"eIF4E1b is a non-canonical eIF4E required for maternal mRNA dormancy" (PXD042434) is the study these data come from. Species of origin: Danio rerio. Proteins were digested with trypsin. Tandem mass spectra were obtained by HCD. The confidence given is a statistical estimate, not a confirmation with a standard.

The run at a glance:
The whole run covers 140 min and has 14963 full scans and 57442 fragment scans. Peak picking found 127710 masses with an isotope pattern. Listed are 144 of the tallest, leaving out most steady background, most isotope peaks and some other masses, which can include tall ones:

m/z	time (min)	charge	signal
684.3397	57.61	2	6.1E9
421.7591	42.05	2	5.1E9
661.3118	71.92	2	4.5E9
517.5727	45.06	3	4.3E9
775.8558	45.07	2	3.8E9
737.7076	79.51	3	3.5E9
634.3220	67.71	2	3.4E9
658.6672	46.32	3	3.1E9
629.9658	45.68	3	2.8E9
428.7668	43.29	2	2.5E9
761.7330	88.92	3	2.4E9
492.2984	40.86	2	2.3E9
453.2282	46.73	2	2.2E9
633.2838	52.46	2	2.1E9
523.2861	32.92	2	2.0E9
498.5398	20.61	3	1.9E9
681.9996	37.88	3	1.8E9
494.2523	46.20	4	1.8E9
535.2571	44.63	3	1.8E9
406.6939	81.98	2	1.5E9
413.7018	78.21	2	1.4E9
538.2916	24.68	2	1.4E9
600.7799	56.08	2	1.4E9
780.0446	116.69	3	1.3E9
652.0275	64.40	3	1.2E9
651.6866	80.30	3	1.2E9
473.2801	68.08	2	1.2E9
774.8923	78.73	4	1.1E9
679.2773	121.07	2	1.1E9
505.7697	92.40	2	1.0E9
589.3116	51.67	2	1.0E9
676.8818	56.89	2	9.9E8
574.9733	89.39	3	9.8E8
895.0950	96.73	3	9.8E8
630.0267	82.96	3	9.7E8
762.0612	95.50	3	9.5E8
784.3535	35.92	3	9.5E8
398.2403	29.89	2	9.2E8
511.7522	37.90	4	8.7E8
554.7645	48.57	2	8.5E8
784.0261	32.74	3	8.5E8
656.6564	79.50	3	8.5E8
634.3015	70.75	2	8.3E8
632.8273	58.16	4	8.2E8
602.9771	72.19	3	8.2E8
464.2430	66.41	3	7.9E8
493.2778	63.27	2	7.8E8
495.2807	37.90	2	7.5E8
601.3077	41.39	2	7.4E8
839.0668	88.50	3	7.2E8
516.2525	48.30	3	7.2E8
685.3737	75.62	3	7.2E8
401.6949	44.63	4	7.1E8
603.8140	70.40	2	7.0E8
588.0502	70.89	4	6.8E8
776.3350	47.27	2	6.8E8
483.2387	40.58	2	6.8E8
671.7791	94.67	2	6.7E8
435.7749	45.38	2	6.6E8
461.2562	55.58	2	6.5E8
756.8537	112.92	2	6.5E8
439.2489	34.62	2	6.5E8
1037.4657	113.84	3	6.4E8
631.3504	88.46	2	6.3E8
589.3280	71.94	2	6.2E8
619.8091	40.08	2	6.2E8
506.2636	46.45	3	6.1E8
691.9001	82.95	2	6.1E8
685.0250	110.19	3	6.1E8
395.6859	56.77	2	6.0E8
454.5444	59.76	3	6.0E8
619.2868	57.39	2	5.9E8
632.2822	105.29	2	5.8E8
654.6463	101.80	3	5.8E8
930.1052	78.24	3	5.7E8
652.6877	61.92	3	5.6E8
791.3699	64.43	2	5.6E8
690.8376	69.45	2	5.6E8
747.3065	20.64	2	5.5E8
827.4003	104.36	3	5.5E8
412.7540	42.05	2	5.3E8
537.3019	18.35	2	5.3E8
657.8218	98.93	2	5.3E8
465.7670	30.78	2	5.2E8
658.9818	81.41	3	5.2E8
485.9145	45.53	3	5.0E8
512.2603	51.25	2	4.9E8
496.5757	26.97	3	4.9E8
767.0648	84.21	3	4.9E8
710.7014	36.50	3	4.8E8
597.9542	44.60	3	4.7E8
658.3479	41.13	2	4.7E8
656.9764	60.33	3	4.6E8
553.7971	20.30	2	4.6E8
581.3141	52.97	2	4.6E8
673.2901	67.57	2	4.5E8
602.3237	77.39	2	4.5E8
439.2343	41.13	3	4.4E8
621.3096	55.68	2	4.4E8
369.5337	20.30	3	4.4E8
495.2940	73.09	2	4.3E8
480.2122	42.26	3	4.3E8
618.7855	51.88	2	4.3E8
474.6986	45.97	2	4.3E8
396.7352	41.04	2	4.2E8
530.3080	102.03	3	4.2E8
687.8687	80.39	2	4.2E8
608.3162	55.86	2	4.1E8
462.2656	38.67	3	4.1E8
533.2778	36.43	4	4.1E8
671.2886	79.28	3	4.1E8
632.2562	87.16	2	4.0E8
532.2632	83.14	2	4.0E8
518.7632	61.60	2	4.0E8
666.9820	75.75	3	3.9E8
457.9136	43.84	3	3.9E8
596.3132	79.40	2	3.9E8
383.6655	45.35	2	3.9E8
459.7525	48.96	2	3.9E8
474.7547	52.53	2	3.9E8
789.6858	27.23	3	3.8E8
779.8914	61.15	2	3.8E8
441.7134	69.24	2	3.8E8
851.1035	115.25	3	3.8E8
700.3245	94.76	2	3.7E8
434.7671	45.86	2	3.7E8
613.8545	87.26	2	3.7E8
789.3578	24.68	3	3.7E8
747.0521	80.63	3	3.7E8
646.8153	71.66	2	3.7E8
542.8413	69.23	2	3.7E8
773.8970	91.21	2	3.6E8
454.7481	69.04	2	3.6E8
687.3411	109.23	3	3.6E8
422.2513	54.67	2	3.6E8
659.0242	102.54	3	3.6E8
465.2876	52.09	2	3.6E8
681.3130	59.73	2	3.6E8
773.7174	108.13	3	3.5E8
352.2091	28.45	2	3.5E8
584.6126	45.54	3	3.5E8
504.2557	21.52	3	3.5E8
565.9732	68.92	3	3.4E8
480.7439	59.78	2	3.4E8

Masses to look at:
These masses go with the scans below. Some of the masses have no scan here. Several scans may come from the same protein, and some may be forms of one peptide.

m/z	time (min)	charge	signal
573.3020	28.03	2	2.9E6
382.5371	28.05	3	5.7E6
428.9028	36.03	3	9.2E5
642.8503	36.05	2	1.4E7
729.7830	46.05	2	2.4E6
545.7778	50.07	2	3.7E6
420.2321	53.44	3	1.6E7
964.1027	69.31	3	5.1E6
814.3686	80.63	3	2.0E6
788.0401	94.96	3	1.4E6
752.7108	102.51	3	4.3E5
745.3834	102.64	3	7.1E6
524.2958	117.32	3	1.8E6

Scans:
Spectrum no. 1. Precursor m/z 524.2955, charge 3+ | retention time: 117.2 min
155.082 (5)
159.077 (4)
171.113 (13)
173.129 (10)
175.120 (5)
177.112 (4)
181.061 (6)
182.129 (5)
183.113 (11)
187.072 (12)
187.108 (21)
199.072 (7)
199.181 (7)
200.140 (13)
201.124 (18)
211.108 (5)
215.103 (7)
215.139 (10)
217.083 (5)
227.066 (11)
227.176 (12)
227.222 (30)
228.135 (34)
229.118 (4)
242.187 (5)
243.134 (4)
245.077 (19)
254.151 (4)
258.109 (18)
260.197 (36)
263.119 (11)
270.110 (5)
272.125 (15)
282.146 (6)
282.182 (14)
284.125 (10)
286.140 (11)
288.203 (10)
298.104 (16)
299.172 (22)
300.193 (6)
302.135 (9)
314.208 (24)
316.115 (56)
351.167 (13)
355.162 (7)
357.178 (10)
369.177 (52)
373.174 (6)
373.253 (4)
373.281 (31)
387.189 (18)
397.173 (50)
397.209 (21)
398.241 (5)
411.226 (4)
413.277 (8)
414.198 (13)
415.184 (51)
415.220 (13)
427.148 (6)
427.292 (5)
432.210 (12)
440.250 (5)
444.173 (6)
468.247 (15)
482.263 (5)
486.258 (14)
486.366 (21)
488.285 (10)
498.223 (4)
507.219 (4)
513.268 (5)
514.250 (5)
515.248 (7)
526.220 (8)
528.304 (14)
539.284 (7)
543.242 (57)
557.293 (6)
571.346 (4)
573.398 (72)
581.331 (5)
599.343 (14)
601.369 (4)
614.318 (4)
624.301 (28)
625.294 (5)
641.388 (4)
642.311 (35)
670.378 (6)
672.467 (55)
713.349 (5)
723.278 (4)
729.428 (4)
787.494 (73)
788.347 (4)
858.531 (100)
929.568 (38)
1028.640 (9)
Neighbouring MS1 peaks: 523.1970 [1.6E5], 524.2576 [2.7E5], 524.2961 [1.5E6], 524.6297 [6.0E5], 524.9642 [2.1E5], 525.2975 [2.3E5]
Candidate: EDAVQVAADVSLLLK
Confidence: 99%
Assigned peaks: y2 260.20, y3 373.28, y4 486.37, y5 573.40, y6 672.47, y7 787.49, y8 858.53, y9 929.57, y10 1028.64, b2 245.08, b3 316.12, b4 415.18, b5 543.24, b6 642.31, b7 713.35, y2-H2O 242.19, b2-H2O 227.07, b3-H2O 298.10, b4-H2O 397.17, b5-NH3 526.22, b6-H2O 624.30, a2 217.08, a4 387.19, a5 515.25, a6 614.32, internal DA-CO 159.08, internal AV 171.11, internal SL-CO 173.13, internal SL-H2O 183.11, internal DA 187.07, internal VS 187.11, internal LL-CO 199.18, internal VQ-CO 200.14, internal SL 201.12, internal DV 215.10, internal LL 227.18, internal VQ 228.14, internal AAD 258.11, internal VSL-H2O 282.18, internal DVS-H2O 284.13, internal DAV 286.14, internal AVQ 299.17, internal VSL 300.19, internal DVS 302.14, internal SLL 314.21, internal VAAD 357.18, internal ADVS 373.17, internal AVQV 398.24, internal VSLL 413.28, internal DAVQ 414.20, internal DVSL 415.22, internal SLLL 427.29

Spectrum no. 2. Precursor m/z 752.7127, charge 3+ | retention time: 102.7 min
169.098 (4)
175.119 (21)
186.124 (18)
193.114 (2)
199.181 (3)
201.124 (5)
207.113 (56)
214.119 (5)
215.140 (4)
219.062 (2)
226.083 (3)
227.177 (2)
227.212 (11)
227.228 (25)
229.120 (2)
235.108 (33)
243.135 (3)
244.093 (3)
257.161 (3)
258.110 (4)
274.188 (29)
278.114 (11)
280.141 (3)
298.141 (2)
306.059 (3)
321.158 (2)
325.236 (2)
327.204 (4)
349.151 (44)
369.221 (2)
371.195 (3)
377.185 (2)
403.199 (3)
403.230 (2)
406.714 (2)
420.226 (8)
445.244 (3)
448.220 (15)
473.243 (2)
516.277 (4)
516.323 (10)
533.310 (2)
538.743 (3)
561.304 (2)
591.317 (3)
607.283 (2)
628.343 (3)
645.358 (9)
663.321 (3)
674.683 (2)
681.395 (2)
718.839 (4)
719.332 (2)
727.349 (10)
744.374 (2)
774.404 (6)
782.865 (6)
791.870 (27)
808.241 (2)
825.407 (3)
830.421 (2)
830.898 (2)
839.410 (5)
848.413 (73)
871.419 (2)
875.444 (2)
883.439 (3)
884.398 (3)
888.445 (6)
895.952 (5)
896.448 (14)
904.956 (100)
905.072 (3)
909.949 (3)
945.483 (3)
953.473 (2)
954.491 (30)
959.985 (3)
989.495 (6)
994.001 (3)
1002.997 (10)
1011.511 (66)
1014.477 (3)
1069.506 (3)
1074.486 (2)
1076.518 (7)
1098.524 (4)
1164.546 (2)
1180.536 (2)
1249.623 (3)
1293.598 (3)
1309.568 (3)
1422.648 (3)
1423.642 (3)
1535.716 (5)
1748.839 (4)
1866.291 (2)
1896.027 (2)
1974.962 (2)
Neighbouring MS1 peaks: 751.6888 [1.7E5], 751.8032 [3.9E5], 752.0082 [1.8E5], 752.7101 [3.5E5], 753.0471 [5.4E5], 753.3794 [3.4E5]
Candidate: AYNVILEQLNSTNEELEVR plus a sodium ion in place of a proton (+21.982 Da), site not determined
Confidence: 90%
Assigned peaks: y1 175.12, y2 274.19, y3 403.23, y5 645.36, y6 774.40, y7 888.45, y8 989.50, y9 1076.52, y13++ 791.87, y14++ 848.41, y15++ 904.96, y16++ 954.49, y17++ 1011.51, b2 235.11, b3 349.15, b4 448.22, b5 561.30, b7 825.41, b8 953.47, y2-NH3 257.16, y3-H2O++ 193.11, y7-NH3 871.42, y13-H2O++ 782.87, y14-H2O++ 839.41, y15-H2O++ 895.95, y15-NH3++ 896.45, y16-H2O++ 945.48, y17-NH3++ 1003.00, b11-H2O 1249.62, a2 207.11, a3 321.16, a4 420.23, a5 533.31, internal NV-CO 186.12, internal IL-CO 199.18, internal EV-CO 201.12, internal NV 214.12, internal EL-CO 215.14, internal NE-H2O 226.08, internal IL 227.18, internal EV 229.12, internal EL 243.14, internal NE 244.09, internal YN 278.11, internal NVI 327.20, internal YNV 377.19

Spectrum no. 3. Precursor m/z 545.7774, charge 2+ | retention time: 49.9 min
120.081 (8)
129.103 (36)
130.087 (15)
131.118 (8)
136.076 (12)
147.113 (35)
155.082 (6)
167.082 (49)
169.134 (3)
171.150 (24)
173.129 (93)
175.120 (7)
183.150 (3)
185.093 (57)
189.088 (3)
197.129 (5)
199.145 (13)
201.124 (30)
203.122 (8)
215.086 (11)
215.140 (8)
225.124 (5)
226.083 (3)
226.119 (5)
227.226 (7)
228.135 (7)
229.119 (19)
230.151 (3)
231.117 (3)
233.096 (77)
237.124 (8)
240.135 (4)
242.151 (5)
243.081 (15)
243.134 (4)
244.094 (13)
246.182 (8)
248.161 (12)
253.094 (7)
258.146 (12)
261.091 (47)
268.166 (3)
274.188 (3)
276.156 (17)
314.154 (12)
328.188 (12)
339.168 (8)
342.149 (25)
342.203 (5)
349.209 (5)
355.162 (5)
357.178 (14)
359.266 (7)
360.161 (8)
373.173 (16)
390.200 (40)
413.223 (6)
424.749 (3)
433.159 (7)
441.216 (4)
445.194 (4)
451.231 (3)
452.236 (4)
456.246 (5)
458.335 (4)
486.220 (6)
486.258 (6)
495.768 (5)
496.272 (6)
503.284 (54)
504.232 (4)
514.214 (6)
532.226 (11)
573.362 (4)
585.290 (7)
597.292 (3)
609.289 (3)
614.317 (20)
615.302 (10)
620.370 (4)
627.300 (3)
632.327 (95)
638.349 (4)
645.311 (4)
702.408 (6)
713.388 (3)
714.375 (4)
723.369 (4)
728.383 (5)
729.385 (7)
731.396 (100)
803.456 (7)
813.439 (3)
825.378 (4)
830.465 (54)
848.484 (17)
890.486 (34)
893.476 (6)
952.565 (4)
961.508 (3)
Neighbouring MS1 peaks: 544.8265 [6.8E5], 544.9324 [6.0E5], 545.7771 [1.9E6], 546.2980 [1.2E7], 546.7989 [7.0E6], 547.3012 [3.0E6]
Candidate: EMVVELNEK
Confidence: 99%
Assigned peaks: y1 147.11, y2 276.16, y3 390.20, y4 503.28, y5 632.33, y6 731.40, y7 830.47, y8 961.51, b2 261.09, b3 360.16, y1-H2O 129.10, y1-NH3 130.09, y2-H2O 258.15, y3-NH3 373.17, y4-NH3 486.26, y5-H2O 614.32, y5-NH3 615.30, y6-H2O 713.39, y6-NH3 714.38, y7-NH3 813.44, b2-H2O 243.08, b3-H2O 342.15, b4-H2O 441.22, a2 233.10, internal VV-CO 171.15, internal VV 199.15, internal VE-CO 201.12, internal MV-CO 203.12, internal EL-CO 215.14, internal EL-H2O 225.12, internal NE-H2O 226.08, internal LN 228.14, internal VE 229.12, internal MV 231.12, internal EL 243.13, internal NE 244.09, internal VVE 328.19, internal ELN-H2O 339.17, internal VEL 342.20, internal ELN 357.18, internal VELN 456.25, internal ELNE 486.22

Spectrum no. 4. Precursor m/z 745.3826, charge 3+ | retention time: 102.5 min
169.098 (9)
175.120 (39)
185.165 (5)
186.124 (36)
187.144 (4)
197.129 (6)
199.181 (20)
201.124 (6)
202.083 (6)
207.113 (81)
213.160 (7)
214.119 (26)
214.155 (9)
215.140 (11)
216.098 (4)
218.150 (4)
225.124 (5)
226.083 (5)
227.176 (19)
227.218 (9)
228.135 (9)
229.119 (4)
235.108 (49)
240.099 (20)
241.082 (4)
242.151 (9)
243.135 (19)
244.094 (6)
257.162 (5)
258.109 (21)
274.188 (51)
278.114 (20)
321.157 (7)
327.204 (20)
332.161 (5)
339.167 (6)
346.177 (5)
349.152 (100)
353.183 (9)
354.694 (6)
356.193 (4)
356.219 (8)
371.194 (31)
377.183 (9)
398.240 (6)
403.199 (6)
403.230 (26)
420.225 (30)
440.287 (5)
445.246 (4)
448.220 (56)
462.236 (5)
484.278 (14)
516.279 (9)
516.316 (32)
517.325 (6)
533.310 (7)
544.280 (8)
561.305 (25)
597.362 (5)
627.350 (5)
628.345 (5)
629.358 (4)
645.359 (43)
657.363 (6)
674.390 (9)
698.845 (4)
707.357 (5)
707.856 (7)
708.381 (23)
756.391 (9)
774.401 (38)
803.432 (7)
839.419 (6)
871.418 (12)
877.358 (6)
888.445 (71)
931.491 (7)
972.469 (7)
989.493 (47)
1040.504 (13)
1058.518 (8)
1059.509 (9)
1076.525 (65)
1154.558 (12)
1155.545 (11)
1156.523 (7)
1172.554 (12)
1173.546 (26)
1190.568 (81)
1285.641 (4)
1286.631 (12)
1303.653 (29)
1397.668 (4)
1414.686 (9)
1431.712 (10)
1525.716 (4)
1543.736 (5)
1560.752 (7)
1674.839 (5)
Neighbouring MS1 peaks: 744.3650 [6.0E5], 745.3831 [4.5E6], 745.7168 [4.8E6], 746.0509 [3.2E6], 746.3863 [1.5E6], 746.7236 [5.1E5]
Relative to scan 2, this peptide measures about 21.99 Da lighter. The peaks in common include that scan's y1, y2, y3, y5, y6, y7, y8 and y9. Moved by the same mass: that scan's b7 to 803.43, b8 to 931.49.
Candidate: AYNVILEQLNSTNEELEVR
Confidence: 99%
Assigned peaks: y1 175.12, y2 274.19, y3 403.23, y4 516.32, y5 645.36, y6 774.40, y7 888.45, y8 989.49, y9 1076.53, y10 1190.57, y11 1303.65, y12 1431.71, y13 1560.75, b2 235.11, b3 349.15, b4 448.22, b5 561.31, b6 674.39, b7 803.43, b8 931.49, y2-NH3 257.16, y5-H2O 627.35, y6-H2O 756.39, y7-NH3 871.42, y8-NH3 972.47, y9-H2O 1058.52, y10-H2O 1172.55, y10-NH3 1173.55, y11-H2O 1285.64, y11-NH3 1286.63, y12-NH3 1414.69, y12-H2O++ 707.36, y13-NH3 1543.74, b5-NH3 544.28, b6-NH3 657.36, a2 207.11, a3 321.16, a4 420.23, a5 533.31, internal VI-CO 185.17, internal NV-CO 186.12, internal IL-CO 199.18, internal EV-CO 201.12, internal NS 202.08, internal VI 213.16, internal NV 214.12, internal QL-CO 214.16, internal LE-CO 215.14, internal TN 216.10, internal LE-H2O 225.12, internal NE-H2O 226.08, internal IL 227.18, internal LN 228.14, internal EV 229.12, internal EQ-H2O 240.10, internal QL 242.15, internal LE 243.14, internal NE 244.09, internal EQ 258.11, internal YN 278.11, internal NVI 327.20, internal LEQ-H2O 353.18, internal QLN 356.19, internal ILE 356.22, internal LEQ 371.19, internal YNV 377.18, internal NVIL 440.29, internal ILEQ 484.28, y12-H2O++ isotope 707.86
Apparently also in the isolation window: TPFLLSGTTYSDLMPHDLAR (3+, m/z 745.71): b3 346.18, y6 708.38, y7 839.42, y10 1154.56

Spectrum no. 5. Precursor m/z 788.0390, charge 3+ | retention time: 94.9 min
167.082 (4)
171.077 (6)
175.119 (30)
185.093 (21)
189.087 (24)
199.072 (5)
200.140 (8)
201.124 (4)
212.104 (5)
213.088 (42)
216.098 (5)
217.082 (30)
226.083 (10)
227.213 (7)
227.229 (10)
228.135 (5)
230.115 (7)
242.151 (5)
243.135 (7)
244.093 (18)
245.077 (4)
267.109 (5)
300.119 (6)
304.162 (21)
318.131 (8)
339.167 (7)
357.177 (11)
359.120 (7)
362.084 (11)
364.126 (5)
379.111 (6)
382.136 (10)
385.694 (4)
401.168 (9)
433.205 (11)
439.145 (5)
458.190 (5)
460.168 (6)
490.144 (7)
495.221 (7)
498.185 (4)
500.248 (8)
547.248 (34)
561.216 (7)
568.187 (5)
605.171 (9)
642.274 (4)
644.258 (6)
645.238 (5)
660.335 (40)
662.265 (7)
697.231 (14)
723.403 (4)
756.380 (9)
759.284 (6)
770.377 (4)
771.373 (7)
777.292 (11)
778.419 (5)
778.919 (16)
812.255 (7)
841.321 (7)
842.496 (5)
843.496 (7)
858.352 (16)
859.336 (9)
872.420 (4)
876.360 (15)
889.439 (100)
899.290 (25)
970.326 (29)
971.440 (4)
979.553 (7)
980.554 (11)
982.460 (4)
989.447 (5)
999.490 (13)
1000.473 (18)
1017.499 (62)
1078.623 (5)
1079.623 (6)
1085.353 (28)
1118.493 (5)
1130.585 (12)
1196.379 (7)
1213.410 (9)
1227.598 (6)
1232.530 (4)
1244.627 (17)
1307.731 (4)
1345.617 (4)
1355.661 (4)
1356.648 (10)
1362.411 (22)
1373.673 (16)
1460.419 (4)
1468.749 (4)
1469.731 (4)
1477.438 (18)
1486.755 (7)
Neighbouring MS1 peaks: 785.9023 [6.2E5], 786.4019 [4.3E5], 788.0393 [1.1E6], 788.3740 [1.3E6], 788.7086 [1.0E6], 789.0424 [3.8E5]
Candidate: SEVTNED(me)VTENLQTQLNEER
Confidence: 80%
Other candidates: SEVTNE(me)DVTENLQTQLNEER (prob. 5%)
These differ only in where the modification sits.
Assigned peaks under the best match: y1 175.12, y2 304.16, y3 433.21, y4 547.25, y5 660.34, y7 889.44, y8 1017.50, y9 1130.59, y10 1244.63, y11 1373.67, b2 217.08, b9 989.45, b10 1118.49, b11 1232.53, b12 1345.62, y6-H2O 770.38, y6-H2O++ 385.69, y7-NH3 872.42, y8-H2O 999.49, y8-NH3 1000.47, y8-H2O++ 500.25, y10-NH3 1227.60, y11-H2O 1355.66, y11-NH3 1356.65, b2-H2O 199.07, b6-H2O 642.27, b9-H2O 971.44, a2 189.09, internal NL-CO 200.14, internal VT 201.12, internal QT-H2O 212.10, internal TN 216.10, internal NE-H2O 226.08, internal NL 228.14, internal QT 230.12, internal LQ 242.15, internal NE 244.09, internal ENL-H2O 339.17, internal ENL 357.18

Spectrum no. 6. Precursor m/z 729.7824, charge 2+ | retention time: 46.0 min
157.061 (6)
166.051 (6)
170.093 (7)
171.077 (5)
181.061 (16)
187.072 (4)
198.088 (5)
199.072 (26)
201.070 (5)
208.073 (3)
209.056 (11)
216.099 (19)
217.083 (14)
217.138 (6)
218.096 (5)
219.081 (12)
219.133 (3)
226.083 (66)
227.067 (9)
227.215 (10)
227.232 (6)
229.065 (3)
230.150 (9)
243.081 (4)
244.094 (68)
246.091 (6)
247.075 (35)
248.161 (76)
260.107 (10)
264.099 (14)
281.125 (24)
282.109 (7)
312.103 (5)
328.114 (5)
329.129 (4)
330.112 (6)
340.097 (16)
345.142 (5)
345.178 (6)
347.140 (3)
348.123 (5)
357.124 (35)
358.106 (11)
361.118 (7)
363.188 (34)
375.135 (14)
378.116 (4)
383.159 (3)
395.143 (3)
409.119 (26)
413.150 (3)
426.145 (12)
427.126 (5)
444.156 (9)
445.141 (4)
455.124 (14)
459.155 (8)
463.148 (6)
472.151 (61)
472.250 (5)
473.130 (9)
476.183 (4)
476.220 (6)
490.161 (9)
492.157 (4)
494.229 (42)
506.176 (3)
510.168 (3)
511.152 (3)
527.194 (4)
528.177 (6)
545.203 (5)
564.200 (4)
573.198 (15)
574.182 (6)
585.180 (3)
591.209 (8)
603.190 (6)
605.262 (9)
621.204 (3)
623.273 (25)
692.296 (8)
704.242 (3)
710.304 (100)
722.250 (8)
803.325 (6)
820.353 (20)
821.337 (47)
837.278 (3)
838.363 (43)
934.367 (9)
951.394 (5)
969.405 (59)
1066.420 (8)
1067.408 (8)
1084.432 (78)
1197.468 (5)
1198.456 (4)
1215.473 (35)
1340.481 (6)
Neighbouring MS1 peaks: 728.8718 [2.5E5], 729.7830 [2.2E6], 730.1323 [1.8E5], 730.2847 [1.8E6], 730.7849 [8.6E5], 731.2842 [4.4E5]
Candidate: ENMDMQSEMDTK
Confidence: 99%
Assigned peaks: y2 248.16, y3 363.19, y4 494.23, y5 623.27, y6 710.30, y7 838.36, y8 969.41, y9 1084.43, y10 1215.47, b2 244.09, b3 375.14, b4 490.16, b5 621.20, y2-H2O 230.15, y3-H2O 345.18, y4-H2O 476.22, y5-H2O 605.26, y6-H2O 692.30, y7-H2O 820.35, y7-NH3 821.34, y8-H2O 951.39, y9-H2O 1066.42, y9-NH3 1067.41, y10-H2O 1197.47, y10-NH3 1198.46, b2-H2O 226.08, b2-NH3 227.07, b3-H2O 357.12, b3-NH3 358.11, b4-H2O 472.15, b4-NH3 473.13, b5-H2O 603.19, a2 216.10, a3 347.14, internal SE-H2O 199.07, internal SE 217.08, internal NM-CO 218.10, internal MD-CO 219.08, internal NM 246.09, internal MD 247.08, internal MQ 260.11, internal SEM-H2O 330.11, internal QSE 345.14, internal SEM 348.12, internal NMD 361.12, internal MDM 378.12, internal SEMD 463.15, internal MQSE 476.18, internal NMDM 492.16, internal MDMQ 506.18

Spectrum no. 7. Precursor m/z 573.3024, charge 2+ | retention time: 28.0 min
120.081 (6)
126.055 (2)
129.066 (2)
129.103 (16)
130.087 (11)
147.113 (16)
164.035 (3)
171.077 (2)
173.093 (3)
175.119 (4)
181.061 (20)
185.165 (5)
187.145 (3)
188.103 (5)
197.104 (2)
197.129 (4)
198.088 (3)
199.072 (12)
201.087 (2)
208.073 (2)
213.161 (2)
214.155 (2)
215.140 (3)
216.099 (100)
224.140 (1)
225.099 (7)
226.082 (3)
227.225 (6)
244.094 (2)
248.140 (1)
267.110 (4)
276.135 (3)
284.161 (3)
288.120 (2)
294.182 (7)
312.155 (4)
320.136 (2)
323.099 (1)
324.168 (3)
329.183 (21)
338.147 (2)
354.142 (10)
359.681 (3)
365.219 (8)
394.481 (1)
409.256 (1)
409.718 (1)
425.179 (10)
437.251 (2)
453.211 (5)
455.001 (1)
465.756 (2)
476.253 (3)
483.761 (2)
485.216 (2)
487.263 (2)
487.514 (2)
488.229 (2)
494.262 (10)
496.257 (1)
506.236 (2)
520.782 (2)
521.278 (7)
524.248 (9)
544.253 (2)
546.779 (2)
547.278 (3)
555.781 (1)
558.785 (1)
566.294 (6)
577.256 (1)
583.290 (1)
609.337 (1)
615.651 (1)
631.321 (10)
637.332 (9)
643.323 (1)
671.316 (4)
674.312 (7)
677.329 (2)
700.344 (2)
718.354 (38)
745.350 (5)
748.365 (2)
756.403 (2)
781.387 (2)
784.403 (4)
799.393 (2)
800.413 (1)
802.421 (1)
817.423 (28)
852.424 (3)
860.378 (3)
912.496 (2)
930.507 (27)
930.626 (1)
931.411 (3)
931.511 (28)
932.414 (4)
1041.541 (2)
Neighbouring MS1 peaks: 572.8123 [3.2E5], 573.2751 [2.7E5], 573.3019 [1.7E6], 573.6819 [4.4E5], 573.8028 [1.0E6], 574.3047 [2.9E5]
Candidate: SQLVSHEAFK
Confidence: 99%
Assigned peaks: y1 147.11, y2 294.18, y3 365.22, y4 494.26, y5 631.32, y6 718.35, y6++ 359.68, y7 817.42, y8 930.51, y8++ 465.76, b2 216.10, b3 329.18, b7 781.39, b8 852.42, y1-H2O 129.10, y1-NH3 130.09, y4-H2O 476.25, y6-H2O 700.34, y8-H2O 912.50, y9-NH3 1041.54, y9-H2O++ 520.78, y9-NH3++ 521.28, b2-H2O 198.09, b2-NH3 199.07, b3-NH3 312.16, a2 188.10, internal EA-CO 173.09, internal LV-CO 185.17, internal SH-CO 197.10, internal EA 201.09, internal LV 213.16, internal SH 225.10, internal HE 267.11, internal HEA-H2O 320.14, internal VSH 324.17, internal HEA 338.15, internal SHE 354.14, internal SHEA 425.18, internal LVSH 437.25, internal VSHE 453.21, internal HEAF 485.22, F immonium 120.08, y8 isotope 931.51

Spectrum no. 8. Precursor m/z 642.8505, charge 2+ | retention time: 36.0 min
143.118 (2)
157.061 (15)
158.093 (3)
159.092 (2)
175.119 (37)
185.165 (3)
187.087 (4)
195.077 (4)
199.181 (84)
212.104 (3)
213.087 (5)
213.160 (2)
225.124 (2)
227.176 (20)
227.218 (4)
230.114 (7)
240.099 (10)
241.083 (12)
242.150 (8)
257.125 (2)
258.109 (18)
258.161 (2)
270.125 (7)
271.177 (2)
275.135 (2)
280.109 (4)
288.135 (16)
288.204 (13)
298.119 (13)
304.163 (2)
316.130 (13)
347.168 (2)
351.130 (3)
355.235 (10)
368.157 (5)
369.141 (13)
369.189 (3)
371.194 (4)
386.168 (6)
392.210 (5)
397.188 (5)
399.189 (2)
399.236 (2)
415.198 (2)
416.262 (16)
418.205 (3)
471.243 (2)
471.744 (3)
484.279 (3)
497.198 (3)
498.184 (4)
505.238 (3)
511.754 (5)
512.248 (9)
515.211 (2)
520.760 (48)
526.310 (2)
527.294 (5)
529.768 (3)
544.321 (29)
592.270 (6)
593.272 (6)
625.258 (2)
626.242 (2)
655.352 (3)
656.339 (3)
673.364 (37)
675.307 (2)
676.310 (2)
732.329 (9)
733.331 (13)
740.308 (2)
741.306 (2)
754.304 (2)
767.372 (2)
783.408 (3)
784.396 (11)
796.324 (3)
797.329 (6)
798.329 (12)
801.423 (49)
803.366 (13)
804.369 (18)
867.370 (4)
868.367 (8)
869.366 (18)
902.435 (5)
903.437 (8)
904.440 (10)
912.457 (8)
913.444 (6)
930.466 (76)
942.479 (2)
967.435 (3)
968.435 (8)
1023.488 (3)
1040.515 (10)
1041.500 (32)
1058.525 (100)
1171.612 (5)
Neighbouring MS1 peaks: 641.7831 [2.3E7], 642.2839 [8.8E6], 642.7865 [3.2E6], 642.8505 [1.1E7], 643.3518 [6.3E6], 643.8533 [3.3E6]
Candidate: LIQEQEQQIR
Confidence: 99%
Assigned peaks: y1 175.12, y2 288.20, y3 416.26, y4 544.32, y5 673.36, y6 801.42, y7 930.47, y8 1058.53, y8++ 529.77, y9 1171.61, b2 227.18, b3 355.24, b4 484.28, y1-NH3 158.09, y2-NH3 271.18, y3-NH3 399.24, y4-H2O 526.31, y4-NH3 527.29, y5-H2O 655.35, y5-NH3 656.34, y6-H2O 783.41, y6-NH3 784.40, y6-H2O++ 392.21, y7-H2O 912.46, y7-NH3 913.44, y8-H2O 1040.52, y8-NH3 1041.50, y8-H2O++ 520.76, a2 199.18, internal QE-CO 230.11, internal QE-H2O 240.10, internal IQ 242.15, internal QQ 257.13, internal QE 258.11, internal QEQ-H2O 368.16, internal IQE 371.19, internal QEQ 386.17, internal QEQE 515.21

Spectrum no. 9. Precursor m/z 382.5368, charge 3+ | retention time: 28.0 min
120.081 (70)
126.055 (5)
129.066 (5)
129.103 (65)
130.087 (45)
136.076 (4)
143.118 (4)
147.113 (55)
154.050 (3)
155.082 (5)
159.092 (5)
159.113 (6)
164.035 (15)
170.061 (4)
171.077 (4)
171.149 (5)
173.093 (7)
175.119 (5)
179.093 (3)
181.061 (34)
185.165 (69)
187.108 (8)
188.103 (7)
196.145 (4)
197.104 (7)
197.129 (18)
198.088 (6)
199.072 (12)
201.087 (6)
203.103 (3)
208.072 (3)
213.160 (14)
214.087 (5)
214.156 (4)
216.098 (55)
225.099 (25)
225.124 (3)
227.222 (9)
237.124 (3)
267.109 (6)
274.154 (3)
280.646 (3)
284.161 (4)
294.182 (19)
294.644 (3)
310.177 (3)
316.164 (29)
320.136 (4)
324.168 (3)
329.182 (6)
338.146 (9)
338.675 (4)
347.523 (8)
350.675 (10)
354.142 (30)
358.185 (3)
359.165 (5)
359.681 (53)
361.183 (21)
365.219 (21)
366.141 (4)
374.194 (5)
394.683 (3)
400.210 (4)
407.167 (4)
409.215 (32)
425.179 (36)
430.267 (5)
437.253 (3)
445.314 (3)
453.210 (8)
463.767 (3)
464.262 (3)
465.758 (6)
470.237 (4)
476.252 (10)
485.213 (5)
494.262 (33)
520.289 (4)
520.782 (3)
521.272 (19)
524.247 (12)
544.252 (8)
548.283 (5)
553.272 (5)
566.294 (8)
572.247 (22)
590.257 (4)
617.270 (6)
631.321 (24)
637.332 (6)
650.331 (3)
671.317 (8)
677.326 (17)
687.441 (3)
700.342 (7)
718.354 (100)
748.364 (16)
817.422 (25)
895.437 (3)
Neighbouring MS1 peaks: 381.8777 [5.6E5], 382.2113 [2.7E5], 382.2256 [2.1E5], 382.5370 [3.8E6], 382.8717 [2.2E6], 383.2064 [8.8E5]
Same neutral mass as scan 7, at another charge and at about the same time. The peaks in common include that scan's y2, y3, y4, y5, y6, y6++, y7 and y8++.
Candidate: SQLVSHEAFK
Confidence: 99%
Assigned peaks: y1 147.11, y2 294.18, y3 365.22, y4 494.26, y5 631.32, y5++ 316.16, y6 718.35, y6++ 359.68, y7 817.42, y7++ 409.22, y8++ 465.76, b2 216.10, b3 329.18, y1-H2O 129.10, y1-NH3 130.09, y4-H2O 476.25, y6-H2O 700.34, y6-H2O++ 350.68, y7-H2O++ 400.21, y9-H2O++ 520.78, y9-NH3++ 521.27, b2-H2O 198.09, b2-NH3 199.07, a2 188.10, internal VS-CO 159.11, internal EA-CO 173.09, internal LV-CO 185.17, internal VS 187.11, internal SH-CO 197.10, internal EA 201.09, internal LV 213.16, internal SH 225.10, internal HE 267.11, internal HEA-H2O 320.14, internal VSH 324.17, internal HEA 338.15, internal SHE 354.14, internal SHEA 425.18, internal LVSH 437.25, internal VSHE 453.21, internal HEAF 485.21, F immonium 120.08

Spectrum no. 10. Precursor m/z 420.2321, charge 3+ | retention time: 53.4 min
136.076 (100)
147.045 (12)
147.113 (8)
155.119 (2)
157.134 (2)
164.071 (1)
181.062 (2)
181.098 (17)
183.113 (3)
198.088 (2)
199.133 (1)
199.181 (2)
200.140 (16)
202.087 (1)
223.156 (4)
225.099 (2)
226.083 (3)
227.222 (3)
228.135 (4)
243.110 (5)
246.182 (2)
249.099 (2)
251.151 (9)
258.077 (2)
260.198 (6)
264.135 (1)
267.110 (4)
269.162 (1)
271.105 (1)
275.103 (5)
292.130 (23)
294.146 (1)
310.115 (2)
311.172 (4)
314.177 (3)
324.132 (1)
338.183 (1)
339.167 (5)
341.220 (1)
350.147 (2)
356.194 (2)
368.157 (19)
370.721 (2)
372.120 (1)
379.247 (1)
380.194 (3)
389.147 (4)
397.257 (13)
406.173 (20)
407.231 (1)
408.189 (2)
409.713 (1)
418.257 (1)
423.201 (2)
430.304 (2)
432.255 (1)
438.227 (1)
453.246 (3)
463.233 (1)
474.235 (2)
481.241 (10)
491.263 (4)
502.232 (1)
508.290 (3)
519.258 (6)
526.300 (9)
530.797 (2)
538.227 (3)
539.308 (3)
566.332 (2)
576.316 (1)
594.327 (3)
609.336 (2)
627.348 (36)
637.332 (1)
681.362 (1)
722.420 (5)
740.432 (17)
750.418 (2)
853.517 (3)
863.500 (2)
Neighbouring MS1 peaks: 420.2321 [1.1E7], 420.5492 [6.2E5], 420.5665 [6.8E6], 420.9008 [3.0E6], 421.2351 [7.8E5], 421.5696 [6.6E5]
Candidate: YQNLLTEHLK
Confidence: 99%
Assigned peaks: y1 147.11, y2 260.20, y3 397.26, y3++ 199.13, y4 526.30, y5 627.35, y5++ 314.18, y6 740.43, y6++ 370.72, y7 853.52, b2 292.13, b3 406.17, b4 519.26, y3-H2O 379.25, y4-H2O 508.29, y5-H2O 609.34, y6-H2O 722.42, y7-H2O++ 418.26, y9-H2O++ 539.31, b2-NH3 275.10, b3-NH3 389.15, b4-NH3 502.23, a2 264.14, a4 491.26, internal NL-CO 200.14, internal HL-CO 223.16, internal NL 228.14, internal QN 243.11, internal EH-H2O 249.10, internal HL 251.15, internal EH 267.11, internal NLL 341.22, internal TEH-H2O 350.15, internal QNL 356.19, internal TEH 368.16, internal EHL 380.19, internal LTEH 481.24, Y immonium 136.08
Apparently also in the isolation window: HGDIDYEAIVK (3+, m/z 420.55): y2 246.18, b3 310.12, b4 423.20, y4 430.30, b5 538.23

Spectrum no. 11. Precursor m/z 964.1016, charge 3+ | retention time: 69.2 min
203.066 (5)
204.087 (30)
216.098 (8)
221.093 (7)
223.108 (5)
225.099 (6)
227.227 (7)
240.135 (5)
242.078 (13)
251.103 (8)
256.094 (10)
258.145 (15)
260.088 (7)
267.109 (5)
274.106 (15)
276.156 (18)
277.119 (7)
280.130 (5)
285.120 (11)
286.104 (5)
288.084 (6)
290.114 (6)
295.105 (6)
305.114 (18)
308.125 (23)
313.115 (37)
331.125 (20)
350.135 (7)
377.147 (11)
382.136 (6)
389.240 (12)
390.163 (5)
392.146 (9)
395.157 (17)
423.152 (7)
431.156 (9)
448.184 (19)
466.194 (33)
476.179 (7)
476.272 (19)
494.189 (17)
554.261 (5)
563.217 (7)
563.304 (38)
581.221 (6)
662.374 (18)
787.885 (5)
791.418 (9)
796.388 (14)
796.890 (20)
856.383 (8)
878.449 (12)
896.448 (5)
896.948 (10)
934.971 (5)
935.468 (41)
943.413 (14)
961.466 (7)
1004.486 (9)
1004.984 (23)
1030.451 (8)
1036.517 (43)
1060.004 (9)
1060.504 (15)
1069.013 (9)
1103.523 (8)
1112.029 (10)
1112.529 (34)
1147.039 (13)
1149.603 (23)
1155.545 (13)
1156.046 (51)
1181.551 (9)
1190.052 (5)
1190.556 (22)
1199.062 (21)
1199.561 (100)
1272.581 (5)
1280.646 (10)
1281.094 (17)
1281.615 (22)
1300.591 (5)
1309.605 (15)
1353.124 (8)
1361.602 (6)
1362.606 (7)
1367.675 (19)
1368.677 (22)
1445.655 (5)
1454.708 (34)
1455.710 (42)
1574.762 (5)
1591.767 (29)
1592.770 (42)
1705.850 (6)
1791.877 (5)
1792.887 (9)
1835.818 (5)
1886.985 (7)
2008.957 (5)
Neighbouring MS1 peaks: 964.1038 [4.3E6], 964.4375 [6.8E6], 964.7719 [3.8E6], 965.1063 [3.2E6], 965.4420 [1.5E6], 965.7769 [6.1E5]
Candidate: ADSGYSSSQSESIHSSMLTGSEVSSLEK
Confidence: 99%
Assigned peaks: y2 276.16, y3 389.24, y4 476.27, y5 563.30, y6 662.37, y7 791.42, y8 878.45, y9 935.47, y10 1036.52, y11 1149.60, y12 1280.65, y13 1367.68, y14 1454.71, y15 1591.77, y15++ 796.39, y17 1791.88, y17++ 896.45, y19++ 1004.49, y21++ 1112.03, y22++ 1155.55, y23++ 1199.06, b3 274.11, b4 331.13, b5 494.19, b6 581.22, y2-H2O 258.15, y20-NH3++ 1060.00, y21-NH3++ 1103.52, y22-NH3++ 1147.04, y23-H2O++ 1190.05, y23-NH3++ 1190.56, y25-NH3++ 1300.59, b3-H2O 256.09, b4-H2O 313.12, b5-H2O 476.18, b6-H2O 563.22, a5 466.19, parent++ 1445.66, internal DS 203.07, internal SQ 216.10, internal GY 221.09, internal YS-CO 223.11, internal HS 225.10, internal DSG-H2O 242.08, internal YS 251.10, internal DSG 260.09, internal SGY-H2O 290.11, internal SGY 308.13, internal SSSQ 390.16, internal SGYS 395.16, internal DSGY 423.15, y15++ isotope 796.89, y17++ isotope 896.95, y20-NH3++ isotope 1060.50, y13 isotope 1368.68, y14 isotope 1455.71, y15 isotope 1592.77, y17 isotope 1792.89

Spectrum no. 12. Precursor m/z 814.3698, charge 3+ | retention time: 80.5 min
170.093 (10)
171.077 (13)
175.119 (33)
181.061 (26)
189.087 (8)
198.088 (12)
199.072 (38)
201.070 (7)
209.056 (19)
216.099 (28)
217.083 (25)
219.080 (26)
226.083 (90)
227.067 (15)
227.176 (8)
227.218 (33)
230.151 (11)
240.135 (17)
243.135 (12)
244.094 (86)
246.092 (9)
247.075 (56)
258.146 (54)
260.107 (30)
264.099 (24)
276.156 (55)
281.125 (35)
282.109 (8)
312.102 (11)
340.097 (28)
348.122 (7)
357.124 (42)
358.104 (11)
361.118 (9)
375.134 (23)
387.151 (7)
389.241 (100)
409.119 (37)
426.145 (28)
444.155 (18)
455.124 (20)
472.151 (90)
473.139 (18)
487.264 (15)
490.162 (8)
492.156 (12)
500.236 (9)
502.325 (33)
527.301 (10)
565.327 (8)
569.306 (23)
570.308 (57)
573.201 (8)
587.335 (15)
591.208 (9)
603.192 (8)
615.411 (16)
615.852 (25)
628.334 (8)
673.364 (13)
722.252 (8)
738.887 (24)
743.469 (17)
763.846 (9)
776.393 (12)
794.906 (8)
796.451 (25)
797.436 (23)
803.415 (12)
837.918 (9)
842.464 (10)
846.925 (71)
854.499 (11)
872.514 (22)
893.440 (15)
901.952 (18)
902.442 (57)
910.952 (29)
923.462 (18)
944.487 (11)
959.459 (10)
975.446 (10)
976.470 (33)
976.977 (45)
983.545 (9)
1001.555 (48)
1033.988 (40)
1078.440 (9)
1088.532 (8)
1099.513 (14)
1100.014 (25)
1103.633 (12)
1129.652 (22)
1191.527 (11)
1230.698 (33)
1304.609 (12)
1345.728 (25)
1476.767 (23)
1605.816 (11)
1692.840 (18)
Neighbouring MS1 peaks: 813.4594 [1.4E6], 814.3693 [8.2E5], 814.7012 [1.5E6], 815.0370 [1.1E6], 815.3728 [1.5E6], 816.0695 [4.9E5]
Candidate: no confident match

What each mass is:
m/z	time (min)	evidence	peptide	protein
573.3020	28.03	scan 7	SQLVSHEAFK	myo5ab
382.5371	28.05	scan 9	SQLVSHEAFK	myo5ab
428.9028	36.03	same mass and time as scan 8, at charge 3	LIQEQEQQIR	myo5ab
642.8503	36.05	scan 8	LIQEQEQQIR	myo5ab
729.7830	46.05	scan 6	ENMDMQSEMDTK	myo5ab
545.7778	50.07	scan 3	EMVVELNEK	myo5ab
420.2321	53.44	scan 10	YQNLLTEHLK	myo5ab
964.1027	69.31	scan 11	ADSGYSSSQSESIHSSMLTGSEVSSLEK	myo5ab
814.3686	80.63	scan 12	no label	-
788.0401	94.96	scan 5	SEVTNED(me)VTENLQTQLNEER (site uncertain)	myo5ab
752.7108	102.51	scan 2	AYNVILEQLNSTNEELEVR plus a sodium ion in place of a proton (+21.982 Da), site not determined	myo5ab
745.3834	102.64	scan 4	AYNVILEQLNSTNEELEVR	myo5ab
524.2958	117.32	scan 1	EDAVQVAADVSLLLK	myo5ab

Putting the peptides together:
- Scans 1, 2, 3, 4, 5, 6, 7, 8, 9, 10 and 11: 9 peptides of Unconventional myosin-Va isoform X2 (myo5ab, A0A8M3API9). These scans cover residues 995-1003, 1017-1026, 1029-1048, 1051-1060, 1085-1127, 1138-1149, 1215-1233 and 1242-1251 of its 1800 residues.